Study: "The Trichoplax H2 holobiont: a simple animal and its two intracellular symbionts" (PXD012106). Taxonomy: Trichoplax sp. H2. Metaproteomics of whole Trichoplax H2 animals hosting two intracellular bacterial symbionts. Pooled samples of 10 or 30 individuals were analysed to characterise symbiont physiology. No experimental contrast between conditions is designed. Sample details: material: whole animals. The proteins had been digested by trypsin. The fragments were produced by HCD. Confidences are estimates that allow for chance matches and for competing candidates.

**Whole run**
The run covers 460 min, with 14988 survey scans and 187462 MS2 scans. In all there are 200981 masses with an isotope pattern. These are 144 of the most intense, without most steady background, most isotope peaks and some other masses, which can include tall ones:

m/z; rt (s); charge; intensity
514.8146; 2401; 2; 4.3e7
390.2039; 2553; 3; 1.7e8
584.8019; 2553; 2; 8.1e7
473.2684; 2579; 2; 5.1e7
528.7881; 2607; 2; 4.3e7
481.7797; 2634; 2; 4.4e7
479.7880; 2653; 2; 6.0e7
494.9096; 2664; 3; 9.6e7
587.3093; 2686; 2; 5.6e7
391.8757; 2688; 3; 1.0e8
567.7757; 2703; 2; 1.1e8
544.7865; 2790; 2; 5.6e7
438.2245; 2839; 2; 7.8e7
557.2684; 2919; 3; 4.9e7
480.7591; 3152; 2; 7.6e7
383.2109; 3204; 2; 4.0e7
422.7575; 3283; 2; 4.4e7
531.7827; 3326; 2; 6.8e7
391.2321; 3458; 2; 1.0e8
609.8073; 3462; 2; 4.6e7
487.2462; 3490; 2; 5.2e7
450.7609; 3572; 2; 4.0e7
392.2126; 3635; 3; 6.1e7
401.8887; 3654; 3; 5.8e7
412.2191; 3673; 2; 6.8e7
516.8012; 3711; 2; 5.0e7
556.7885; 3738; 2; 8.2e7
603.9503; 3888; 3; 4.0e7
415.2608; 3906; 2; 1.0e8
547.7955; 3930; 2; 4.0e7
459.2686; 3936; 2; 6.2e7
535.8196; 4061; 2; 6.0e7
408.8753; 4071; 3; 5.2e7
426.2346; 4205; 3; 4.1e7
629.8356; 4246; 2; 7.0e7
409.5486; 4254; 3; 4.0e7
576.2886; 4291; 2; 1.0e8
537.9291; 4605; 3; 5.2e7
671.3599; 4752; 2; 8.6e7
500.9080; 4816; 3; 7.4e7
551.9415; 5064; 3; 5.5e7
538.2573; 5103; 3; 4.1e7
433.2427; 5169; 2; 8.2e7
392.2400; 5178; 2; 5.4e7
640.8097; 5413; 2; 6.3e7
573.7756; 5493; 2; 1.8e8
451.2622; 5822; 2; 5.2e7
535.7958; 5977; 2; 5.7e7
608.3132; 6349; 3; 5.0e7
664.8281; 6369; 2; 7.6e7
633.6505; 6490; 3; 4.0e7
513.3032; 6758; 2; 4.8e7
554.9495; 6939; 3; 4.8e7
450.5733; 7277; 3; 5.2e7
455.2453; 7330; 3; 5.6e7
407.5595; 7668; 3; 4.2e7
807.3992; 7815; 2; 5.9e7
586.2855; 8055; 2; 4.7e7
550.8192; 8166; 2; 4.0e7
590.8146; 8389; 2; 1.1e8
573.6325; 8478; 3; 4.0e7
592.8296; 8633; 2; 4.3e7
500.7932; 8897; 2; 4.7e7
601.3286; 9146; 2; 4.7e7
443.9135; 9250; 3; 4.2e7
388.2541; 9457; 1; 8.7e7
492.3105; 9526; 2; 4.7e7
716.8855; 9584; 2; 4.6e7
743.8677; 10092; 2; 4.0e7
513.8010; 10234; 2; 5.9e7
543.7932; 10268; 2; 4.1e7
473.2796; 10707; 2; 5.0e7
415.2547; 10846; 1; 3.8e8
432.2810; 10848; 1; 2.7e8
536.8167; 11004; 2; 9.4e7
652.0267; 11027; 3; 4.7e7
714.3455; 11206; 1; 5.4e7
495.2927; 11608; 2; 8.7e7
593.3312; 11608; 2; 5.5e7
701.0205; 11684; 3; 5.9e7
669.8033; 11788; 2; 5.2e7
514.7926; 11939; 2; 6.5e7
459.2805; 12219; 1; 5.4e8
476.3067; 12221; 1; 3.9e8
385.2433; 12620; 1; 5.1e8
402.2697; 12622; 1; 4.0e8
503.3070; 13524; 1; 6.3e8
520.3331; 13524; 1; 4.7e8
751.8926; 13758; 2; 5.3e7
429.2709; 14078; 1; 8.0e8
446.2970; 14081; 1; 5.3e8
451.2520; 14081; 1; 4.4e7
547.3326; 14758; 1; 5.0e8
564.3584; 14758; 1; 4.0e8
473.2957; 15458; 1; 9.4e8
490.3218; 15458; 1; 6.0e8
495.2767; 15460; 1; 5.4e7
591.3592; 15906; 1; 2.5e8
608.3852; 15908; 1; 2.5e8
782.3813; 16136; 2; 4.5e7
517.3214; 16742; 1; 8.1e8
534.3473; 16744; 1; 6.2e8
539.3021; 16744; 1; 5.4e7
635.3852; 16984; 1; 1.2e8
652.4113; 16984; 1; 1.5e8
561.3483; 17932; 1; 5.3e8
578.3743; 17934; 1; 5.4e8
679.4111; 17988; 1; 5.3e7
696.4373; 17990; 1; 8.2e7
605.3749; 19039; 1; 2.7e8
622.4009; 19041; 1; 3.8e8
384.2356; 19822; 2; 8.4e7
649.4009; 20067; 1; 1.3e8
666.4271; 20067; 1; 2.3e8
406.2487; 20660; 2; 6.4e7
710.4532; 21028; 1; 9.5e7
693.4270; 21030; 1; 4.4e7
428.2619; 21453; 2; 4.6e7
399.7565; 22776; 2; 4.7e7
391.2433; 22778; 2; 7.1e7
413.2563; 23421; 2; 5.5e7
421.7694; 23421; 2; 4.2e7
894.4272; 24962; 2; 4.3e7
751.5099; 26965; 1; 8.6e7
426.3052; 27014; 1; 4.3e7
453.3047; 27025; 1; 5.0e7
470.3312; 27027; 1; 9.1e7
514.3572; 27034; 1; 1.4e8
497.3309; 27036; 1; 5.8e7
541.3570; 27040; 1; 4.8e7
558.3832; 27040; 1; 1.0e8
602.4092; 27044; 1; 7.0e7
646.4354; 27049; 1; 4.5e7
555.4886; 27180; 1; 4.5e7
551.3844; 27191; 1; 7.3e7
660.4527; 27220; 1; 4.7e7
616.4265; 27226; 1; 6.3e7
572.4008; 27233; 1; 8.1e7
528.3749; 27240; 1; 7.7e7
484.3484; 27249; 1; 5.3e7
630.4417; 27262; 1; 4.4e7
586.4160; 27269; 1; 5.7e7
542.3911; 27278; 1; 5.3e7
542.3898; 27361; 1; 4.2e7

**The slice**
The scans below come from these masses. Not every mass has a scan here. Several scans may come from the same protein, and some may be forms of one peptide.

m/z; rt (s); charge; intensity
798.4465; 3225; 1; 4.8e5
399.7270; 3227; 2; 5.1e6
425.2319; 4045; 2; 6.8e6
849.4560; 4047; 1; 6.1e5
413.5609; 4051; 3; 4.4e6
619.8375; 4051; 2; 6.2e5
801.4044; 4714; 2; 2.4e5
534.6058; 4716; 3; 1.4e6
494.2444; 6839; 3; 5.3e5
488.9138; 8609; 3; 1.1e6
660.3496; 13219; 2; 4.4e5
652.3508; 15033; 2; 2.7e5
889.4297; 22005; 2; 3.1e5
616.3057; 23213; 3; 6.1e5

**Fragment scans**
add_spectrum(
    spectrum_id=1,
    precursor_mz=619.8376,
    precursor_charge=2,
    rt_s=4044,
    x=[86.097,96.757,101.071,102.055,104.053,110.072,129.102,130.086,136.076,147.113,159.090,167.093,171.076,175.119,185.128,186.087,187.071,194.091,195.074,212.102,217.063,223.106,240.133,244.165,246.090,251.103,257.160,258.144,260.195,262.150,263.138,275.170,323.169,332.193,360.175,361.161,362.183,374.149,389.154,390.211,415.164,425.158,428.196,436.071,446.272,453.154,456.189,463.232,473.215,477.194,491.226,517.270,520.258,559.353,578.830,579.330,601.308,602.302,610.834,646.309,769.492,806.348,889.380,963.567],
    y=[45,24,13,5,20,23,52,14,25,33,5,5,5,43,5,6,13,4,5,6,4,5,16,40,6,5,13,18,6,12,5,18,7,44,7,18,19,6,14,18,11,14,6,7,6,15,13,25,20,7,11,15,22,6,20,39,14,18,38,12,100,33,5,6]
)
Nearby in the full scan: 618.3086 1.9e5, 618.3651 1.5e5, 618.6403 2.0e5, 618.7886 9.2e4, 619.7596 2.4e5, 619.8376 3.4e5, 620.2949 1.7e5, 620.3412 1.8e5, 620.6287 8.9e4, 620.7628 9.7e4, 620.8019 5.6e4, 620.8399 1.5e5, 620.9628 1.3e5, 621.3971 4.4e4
Ion assignments:
175.119 y1+ +R
446.272 y4+ +TVA
559.353 y5+ +I
769.492 y7+ +PI
963.567 y9+ +GH
212.102 b2-CH4SO+
453.154 b4-NH3+
101.071 a1+
610.834 p-H2O++
86.097 imm L/I
104.053 imm M
110.072 imm H
Assignment: QM[Oxidation]GHPIITVAR
Confidence in the match: 0.99
From: glutamyl aminopeptidase (TRIADDRAFT_63839, B3RUZ0, Trichoplax adhaerens)

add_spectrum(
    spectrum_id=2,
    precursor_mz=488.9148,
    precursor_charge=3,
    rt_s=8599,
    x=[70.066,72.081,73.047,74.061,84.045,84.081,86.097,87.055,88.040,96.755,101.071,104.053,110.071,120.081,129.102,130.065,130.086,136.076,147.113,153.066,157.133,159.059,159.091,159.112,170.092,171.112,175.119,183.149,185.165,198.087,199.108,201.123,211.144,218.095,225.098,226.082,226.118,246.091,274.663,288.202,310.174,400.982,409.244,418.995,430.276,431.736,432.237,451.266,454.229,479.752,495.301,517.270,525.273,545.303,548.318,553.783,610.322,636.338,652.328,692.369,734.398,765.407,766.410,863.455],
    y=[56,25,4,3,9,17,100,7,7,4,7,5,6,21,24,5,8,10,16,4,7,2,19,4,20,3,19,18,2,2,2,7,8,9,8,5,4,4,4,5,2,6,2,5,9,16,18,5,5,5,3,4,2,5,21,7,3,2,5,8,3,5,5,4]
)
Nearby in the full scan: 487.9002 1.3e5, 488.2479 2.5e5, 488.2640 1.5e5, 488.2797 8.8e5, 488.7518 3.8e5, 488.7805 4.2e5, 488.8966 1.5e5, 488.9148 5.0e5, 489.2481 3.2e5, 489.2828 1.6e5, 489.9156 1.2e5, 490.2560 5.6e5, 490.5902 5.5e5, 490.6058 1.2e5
Ion assignments:
175.119 y1+ +R
288.202 y2+ +I
430.276 y4+ +AA
545.303 y5+ +D
692.369 y6+ +F
525.273 y9++ +NDK
553.783 y10++ +G
610.322 y11++ +L
246.091 b2+ +NM
87.055 a1+
218.095 a2+
84.081 imm K-NH3
86.097 imm L/I
88.040 imm D
104.053 imm M
120.081 imm F
Assignment: NMLGNDKFDAAIR
Confidence in the match: 0.99
From: glutamyl aminopeptidase (TRIADDRAFT_63839, B3RUZ0, Trichoplax adhaerens)

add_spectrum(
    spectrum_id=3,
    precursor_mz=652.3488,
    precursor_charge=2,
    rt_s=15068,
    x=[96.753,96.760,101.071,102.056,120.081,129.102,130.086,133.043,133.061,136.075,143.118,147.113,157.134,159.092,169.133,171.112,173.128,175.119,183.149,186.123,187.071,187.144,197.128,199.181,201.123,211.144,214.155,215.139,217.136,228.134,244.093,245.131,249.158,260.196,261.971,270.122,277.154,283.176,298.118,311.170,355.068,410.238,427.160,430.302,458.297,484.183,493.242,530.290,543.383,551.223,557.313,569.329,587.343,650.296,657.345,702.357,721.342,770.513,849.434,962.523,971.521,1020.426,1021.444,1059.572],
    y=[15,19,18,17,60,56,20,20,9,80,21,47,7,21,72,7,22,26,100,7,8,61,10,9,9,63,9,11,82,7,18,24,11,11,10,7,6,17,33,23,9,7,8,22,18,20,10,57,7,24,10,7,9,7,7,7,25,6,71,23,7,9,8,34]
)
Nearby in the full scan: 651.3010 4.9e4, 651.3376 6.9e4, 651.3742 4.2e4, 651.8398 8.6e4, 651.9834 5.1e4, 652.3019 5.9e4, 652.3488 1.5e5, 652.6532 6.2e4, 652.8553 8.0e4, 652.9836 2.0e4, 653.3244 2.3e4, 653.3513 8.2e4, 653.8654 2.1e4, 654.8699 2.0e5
Ion assignments:
147.113 y1+ +K
260.196 y2+ +L
458.297 y4+ +PT
587.343 y5+ +E
849.434 y7+ +FD
962.523 y8+ +L
1059.572 y9+ +P
530.290 y9++
245.131 b2+ +IM
129.102 y1-H2O+
130.086 y1-NH3+
569.329 y5-H2O+
217.136 a2+
102.056 imm E
120.081 imm F
Assignment: IMPLFDEPTLK
Confidence in the match: 0.90
From: glutamyl aminopeptidase (TRIADDRAFT_63839, B3RUZ0, Trichoplax adhaerens)

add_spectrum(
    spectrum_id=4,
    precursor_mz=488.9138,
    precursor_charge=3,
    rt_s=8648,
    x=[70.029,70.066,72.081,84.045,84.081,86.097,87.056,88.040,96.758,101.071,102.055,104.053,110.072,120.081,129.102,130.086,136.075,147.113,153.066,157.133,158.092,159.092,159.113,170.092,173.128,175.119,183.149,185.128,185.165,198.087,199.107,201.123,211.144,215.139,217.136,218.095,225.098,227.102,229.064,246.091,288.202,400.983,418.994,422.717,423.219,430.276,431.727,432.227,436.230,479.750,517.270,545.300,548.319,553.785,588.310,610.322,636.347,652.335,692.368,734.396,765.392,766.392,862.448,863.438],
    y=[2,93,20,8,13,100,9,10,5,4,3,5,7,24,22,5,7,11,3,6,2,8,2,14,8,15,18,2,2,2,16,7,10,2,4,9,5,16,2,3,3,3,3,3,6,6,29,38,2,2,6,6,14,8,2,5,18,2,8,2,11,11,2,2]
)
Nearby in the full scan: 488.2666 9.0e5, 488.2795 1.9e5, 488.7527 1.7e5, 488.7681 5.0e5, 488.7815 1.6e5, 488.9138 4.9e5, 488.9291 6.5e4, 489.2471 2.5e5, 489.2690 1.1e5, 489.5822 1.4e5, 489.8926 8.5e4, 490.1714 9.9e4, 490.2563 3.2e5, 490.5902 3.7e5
Same precursor as scan 2. The peaks in common include scan 2's b2+, y1+, y2+, y4+, y5+, y6+, y10++ and y11++.
Ion assignments:
175.119 y1+ +R
288.202 y2+ +I
430.276 y4+ +AA
545.300 y5+ +D
692.368 y6+ +F
553.785 y10++
610.322 y11++ +L
246.091 b2+ +NM
158.092 y1-NH3+
229.064 b2-NH3+
87.056 a1+
218.095 a2+
84.081 imm K-NH3
86.097 imm L/I
88.040 imm D
104.053 imm M
120.081 imm F
Assignment: NMLGNDKFDAAIR
Confidence in the match: 0.99
From: glutamyl aminopeptidase (TRIADDRAFT_63839, B3RUZ0, Trichoplax adhaerens)

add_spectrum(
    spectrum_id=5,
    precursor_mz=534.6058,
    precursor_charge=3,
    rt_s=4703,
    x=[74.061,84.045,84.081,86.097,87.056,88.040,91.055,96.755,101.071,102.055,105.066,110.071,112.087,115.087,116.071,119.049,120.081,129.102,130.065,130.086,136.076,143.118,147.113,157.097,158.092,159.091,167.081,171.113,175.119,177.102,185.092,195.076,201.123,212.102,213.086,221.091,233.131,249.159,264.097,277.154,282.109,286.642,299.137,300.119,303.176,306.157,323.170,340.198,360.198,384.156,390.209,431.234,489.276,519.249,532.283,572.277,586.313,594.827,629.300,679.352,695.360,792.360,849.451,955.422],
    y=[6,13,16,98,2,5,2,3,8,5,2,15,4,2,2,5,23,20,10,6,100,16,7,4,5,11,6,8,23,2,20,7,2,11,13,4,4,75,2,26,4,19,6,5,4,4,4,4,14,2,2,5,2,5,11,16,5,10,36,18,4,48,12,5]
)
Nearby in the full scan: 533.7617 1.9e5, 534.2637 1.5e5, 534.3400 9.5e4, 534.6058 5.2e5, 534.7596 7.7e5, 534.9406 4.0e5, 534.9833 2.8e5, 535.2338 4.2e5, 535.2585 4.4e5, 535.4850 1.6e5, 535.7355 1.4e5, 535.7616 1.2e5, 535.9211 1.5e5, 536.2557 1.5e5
Ion assignments:
175.119 y1+ +R
303.176 y2+ +Q
431.234 y3+ +Q
532.283 y4+ +T
679.352 y5+ +F
849.451 y7+ +GI
489.276 y8++ +K
594.827 y10++ +PN
695.360 y12++ +SN
213.086 b2+ +DP
300.119 b3+ +S
158.092 y1-NH3+
586.313 y10-NH3++
195.076 b2-H2O+
282.109 b3-H2O+
792.360 b8-H2O+
88.040 a1+
185.092 a2+
340.198 int(PNK)
74.061 imm T
84.045 imm Q-NH3
84.081 imm K-NH3
86.097 imm L/I
87.056 imm N
101.071 imm Q
112.087 imm R-NH3
120.081 imm F
Assignment: DPSNPNKGIFTQQR
Confidence in the match: 0.99
From: glutamyl aminopeptidase (TRIADDRAFT_63839, B3RUZ0, Trichoplax adhaerens)
Probably mixed in: IYYGPDANR/2 at m/z 534.76, with b2+ 277.154, y3+ 360.198, y5+ 572.277, y6+ 629.300, y8+ 955.422

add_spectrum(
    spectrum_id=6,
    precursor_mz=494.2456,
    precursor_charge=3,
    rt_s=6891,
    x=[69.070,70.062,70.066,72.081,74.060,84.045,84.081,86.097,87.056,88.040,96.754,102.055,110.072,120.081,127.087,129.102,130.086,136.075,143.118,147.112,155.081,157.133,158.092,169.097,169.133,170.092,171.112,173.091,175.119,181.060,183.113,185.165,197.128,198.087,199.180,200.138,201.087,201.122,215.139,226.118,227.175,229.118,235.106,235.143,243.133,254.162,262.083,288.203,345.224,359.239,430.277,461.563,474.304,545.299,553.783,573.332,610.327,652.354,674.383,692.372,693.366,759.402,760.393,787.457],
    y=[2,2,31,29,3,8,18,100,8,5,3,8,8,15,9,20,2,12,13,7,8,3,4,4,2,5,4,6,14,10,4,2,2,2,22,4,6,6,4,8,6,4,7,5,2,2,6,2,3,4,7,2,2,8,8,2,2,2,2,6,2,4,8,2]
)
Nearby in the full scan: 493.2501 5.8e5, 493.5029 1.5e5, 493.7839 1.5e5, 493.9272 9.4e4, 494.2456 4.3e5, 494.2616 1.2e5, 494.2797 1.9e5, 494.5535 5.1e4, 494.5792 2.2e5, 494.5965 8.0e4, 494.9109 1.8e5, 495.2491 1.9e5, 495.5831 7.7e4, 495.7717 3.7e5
Compared with scan 2, the neutral mass is about 15.99 Da heavier. Recurring here: that scan's y1+, y2+, y4+, y5+, y6+, y10++ and y11++. Shifted by that mass: that scan's b2+ to 262.083.
Ion assignments:
175.119 y1+ +R
288.203 y2+ +I
359.239 y3+ +A
430.277 y4+ +A
545.299 y5+ +D
692.372 y6+ +F
553.783 y10++
610.327 y11++ +L
262.083 b2+ +NM[Oxidation]
158.092 y1-NH3+
198.087 b2-CH4SO+
87.056 a1+
84.081 imm K-NH3
86.097 imm L/I
88.040 imm D
120.081 imm F
Assignment: NM[Oxidation]LGNDKFDAAIR
Confidence in the match: 0.99
From: glutamyl aminopeptidase (TRIADDRAFT_63839, B3RUZ0, Trichoplax adhaerens)

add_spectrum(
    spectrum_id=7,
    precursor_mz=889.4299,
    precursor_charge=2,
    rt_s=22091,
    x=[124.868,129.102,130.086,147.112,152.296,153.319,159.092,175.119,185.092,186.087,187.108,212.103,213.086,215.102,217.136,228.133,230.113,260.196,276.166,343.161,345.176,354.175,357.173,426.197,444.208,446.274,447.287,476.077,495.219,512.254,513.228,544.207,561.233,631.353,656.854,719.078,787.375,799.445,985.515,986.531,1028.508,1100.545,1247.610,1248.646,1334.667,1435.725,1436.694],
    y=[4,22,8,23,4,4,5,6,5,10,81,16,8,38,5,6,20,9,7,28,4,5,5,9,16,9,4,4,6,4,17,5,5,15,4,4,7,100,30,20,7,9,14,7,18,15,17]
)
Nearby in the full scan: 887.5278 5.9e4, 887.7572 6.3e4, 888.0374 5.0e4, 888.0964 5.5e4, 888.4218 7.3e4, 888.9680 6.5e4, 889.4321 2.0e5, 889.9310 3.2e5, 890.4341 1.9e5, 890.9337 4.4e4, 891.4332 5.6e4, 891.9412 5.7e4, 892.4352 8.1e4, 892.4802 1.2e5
Ion assignments:
147.112 y1+ +K
260.196 y2+ +I
446.274 y3+ +W
631.353 y5+ +GQ
799.445 y7+ +PA
985.515 y8+ +W
1100.545 y9+ +D
1247.610 y10+ +F
215.102 b2+ +DV
343.161 b3+ +Q
444.208 b4+ +T
129.102 y1-H2O+
130.086 y1-NH3+
426.197 b4-H2O+
513.228 b5-H2O+
187.108 a2+
186.087 int(GQ)
212.103 int(QT-H2O)
228.133 int(VQ)
230.113 int(QT)
354.175 int(PAGQ)
159.092 imm W
Assignment: DVQTSFDWPAGQWIK
Confidence in the match: 0.99
From: glutamyl aminopeptidase (TRIADDRAFT_63839, B3RUZ0, Trichoplax adhaerens)

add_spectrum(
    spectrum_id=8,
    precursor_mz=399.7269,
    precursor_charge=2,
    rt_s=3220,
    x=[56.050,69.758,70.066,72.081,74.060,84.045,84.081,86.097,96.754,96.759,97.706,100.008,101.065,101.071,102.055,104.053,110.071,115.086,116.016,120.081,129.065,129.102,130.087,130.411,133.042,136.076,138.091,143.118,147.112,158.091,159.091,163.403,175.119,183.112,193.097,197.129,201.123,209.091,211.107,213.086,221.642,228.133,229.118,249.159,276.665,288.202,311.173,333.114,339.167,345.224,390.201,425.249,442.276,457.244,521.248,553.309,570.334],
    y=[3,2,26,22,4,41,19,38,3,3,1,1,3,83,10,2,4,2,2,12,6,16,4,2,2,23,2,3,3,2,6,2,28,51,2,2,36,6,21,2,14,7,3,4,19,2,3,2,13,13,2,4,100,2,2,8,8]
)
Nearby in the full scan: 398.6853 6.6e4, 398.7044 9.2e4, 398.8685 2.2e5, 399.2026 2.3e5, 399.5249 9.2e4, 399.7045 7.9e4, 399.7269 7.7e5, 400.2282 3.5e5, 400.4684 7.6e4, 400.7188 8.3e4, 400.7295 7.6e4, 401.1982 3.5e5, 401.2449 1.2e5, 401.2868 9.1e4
Ion assignments:
175.119 y1+ +R
288.202 y2+ +L
345.224 y3+ +G
442.276 y4+ +P
221.642 y4++
570.334 y5+ +Q
229.118 b2+ +EV
158.091 y1-NH3+
425.249 y4-NH3+
553.309 y5-NH3+
211.107 b2-H2O+
339.167 b3-H2O+
102.055 a1+
201.123 a2+
228.133 int(VQ)
70.066 imm P
72.081 imm V
84.045 imm E-H2O
86.097 imm L/I
101.071 imm Q
Assignment: EVQPGLR
Confidence in the match: 0.99
From: glutamyl aminopeptidase (TRIADDRAFT_63839, B3RUZ0, Trichoplax adhaerens)

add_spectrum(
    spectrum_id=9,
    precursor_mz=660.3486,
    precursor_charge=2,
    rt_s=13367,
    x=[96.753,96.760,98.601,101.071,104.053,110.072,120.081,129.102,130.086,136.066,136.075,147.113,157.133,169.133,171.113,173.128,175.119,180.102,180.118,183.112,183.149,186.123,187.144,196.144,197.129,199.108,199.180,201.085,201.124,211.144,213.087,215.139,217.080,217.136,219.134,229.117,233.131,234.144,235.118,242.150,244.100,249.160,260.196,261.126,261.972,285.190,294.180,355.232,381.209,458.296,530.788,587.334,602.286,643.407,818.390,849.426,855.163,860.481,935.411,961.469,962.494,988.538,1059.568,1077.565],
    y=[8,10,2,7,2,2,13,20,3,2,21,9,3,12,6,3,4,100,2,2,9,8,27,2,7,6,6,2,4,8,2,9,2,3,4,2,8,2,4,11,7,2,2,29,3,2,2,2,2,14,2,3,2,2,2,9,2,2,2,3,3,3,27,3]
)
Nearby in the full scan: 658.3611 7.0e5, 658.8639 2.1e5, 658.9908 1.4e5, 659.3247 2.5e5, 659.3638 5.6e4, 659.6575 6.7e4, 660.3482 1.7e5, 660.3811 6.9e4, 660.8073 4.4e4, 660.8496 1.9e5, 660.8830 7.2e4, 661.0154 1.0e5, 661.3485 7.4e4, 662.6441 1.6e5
Compared with scan 3, the neutral mass is about 16.00 Da heavier. The peaks in common include that scan's y1+, y2+, y4+, y5+, y7+ and y9+. Shifted by that mass: scan 3's b2+ to 261.126.
Ion assignments:
147.113 y1+ +K
260.196 y2+ +L
458.296 y4+ +PT
587.334 y5+ +E
849.426 y7+ +FD
1059.568 y9+ +PL
261.126 b2+ +IM[Oxidation]
129.102 y1-H2O+
130.086 y1-NH3+
197.129 b2-CH4SO+
294.180 b3-CH4SO+
233.131 a2+
104.053 imm M
120.081 imm F
Assignment: IM[Oxidation]PLFDEPTLK
Confidence in the match: 0.99
From: glutamyl aminopeptidase (TRIADDRAFT_63839, B3RUZ0, Trichoplax adhaerens)

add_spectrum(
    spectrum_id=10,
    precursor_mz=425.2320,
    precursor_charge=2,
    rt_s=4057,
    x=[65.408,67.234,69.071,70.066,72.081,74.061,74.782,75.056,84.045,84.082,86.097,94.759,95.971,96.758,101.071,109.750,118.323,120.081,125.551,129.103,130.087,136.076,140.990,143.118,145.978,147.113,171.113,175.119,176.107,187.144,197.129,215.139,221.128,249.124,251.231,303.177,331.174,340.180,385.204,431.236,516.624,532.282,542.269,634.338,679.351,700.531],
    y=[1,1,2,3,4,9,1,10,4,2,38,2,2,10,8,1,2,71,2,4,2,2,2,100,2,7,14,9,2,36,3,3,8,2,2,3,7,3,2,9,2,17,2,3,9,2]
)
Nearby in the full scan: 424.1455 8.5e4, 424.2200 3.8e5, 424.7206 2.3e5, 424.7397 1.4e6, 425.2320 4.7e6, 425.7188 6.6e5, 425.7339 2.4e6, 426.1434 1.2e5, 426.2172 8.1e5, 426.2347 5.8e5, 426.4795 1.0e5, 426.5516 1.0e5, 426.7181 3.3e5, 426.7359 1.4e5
Compared with scan 5, this peptide measures about 752.35 Da lighter. Recurring here: scan 5's y1+, y2+, y3+, y4+ and y5+.
Ion assignments:
175.119 y1+ +R
303.177 y2+ +Q
431.236 y3+ +Q
532.282 y4+ +T
679.351 y5+ +F
340.180 y5++
171.113 b2+ +GI
331.174 y5-H2O++
143.118 a2+
221.128 int(FT-CO)
249.124 int(FT)
74.061 imm T
84.045 imm Q-NH3
86.097 imm L/I
101.071 imm Q
120.081 imm F
Assignment: GIFTQQR
Confidence in the match: 0.98
From: glutamyl aminopeptidase (TRIADDRAFT_63839, B3RUZ0, Trichoplax adhaerens)

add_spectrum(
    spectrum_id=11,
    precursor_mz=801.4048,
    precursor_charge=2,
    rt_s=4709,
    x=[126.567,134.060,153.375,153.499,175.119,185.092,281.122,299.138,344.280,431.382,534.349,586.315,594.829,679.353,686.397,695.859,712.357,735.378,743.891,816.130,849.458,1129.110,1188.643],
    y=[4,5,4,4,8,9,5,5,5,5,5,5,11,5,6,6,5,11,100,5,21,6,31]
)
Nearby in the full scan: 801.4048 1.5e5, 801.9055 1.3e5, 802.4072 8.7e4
The same neutral mass as scan 5, in a different charge state and at about the same time. The peaks in common include scan 5's y1+, y5+, y7+ and y10++.
Ion assignments:
175.119 y1+ +R
679.353 y5+
849.458 y7+ +GI
1188.643 y10+ +PNK
594.829 y10++
743.891 y13++ +PSN
586.315 y10-NH3++
735.378 y13-NH3++
185.092 a2+
Assignment: DPSNPNKGIFTQQR
Confidence in the match: 0.90
From: glutamyl aminopeptidase (TRIADDRAFT_63839, B3RUZ0, Trichoplax adhaerens)

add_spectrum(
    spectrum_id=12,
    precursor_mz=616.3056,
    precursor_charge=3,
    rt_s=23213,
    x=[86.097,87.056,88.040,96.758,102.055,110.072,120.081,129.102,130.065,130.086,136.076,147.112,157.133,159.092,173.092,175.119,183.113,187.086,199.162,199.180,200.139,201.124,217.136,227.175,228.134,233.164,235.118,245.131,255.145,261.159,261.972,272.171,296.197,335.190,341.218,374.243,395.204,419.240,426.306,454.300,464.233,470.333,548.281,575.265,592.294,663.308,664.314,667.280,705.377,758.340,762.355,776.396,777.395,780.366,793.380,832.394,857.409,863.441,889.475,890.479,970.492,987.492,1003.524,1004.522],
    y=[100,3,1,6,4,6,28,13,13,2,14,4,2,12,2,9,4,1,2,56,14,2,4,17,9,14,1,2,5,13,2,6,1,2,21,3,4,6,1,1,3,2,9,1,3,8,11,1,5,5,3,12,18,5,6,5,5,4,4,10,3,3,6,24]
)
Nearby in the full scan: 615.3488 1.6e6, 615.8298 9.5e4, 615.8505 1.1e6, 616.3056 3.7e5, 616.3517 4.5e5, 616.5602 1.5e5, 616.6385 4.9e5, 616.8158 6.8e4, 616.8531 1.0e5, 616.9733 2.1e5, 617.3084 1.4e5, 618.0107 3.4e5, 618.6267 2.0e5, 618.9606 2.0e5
Ion assignments:
147.112 y1+ +K
335.190 y3+ +ST
464.233 y4+ +E
592.294 y5+ +Q
705.377 y6+ +L
863.441 y8+ +SA
129.102 y1-H2O+
130.086 y1-NH3+
159.092 y3-H2O++
575.265 y5-NH3+
667.280 b6-H2O+
780.366 b7-H2O+
102.055 a1+
173.092 a2+
86.097 imm L/I
110.072 imm H
136.076 imm Y
Assignment: EAYPHSLWSALQESTK
Confidence in the match: 0.90
From: glutamyl aminopeptidase (TRIADDRAFT_63839, B3RUZ0, Trichoplax adhaerens)
Probably mixed in: LINLLDEFPR/2 at m/z 615.35, with y1+ 175.119, b2+ 227.175, y2+ 272.171, b3+ 341.218, y3+ 419.240, b4+ 454.300, y4+ 548.281, y5+ 663.308, y6+ 776.396, y7+ 889.475, y8+ 1003.524

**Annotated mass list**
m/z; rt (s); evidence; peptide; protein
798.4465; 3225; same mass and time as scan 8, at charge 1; EVQPGLR; glutamyl aminopeptidase (B3RUZ0)
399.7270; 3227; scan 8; EVQPGLR; glutamyl aminopeptidase (B3RUZ0)
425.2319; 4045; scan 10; GIFTQQR; glutamyl aminopeptidase (B3RUZ0)
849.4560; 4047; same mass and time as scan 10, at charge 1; GIFTQQR; glutamyl aminopeptidase (B3RUZ0)
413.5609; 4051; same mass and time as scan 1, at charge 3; QM[Oxidation]GHPIITVAR; glutamyl aminopeptidase (B3RUZ0)
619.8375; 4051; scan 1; QM[Oxidation]GHPIITVAR; glutamyl aminopeptidase (B3RUZ0)
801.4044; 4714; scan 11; DPSNPNKGIFTQQR; glutamyl aminopeptidase (B3RUZ0)
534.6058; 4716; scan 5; DPSNPNKGIFTQQR; glutamyl aminopeptidase (B3RUZ0)
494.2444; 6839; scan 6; NM[Oxidation]LGNDKFDAAIR; glutamyl aminopeptidase (B3RUZ0)
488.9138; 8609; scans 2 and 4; NMLGNDKFDAAIR; glutamyl aminopeptidase (B3RUZ0)
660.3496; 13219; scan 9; IM[Oxidation]PLFDEPTLK; glutamyl aminopeptidase (B3RUZ0)
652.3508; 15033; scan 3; IMPLFDEPTLK; glutamyl aminopeptidase (B3RUZ0)
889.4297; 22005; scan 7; DVQTSFDWPAGQWIK; glutamyl aminopeptidase (B3RUZ0)
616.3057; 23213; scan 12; EAYPHSLWSALQESTK; glutamyl aminopeptidase (B3RUZ0)

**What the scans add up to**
- Scans 1, 2, 3, 4, 5, 6, 7, 8, 9, 10, 11 and 12: 8 peptides of glutamyl aminopeptidase (TRIADDRAFT_63839, B3RUZ0, Trichoplax adhaerens). These scans cover residues 252-262, 434-440, 482-494, 504-519, 534-558 and 608-622 of its 671 residues.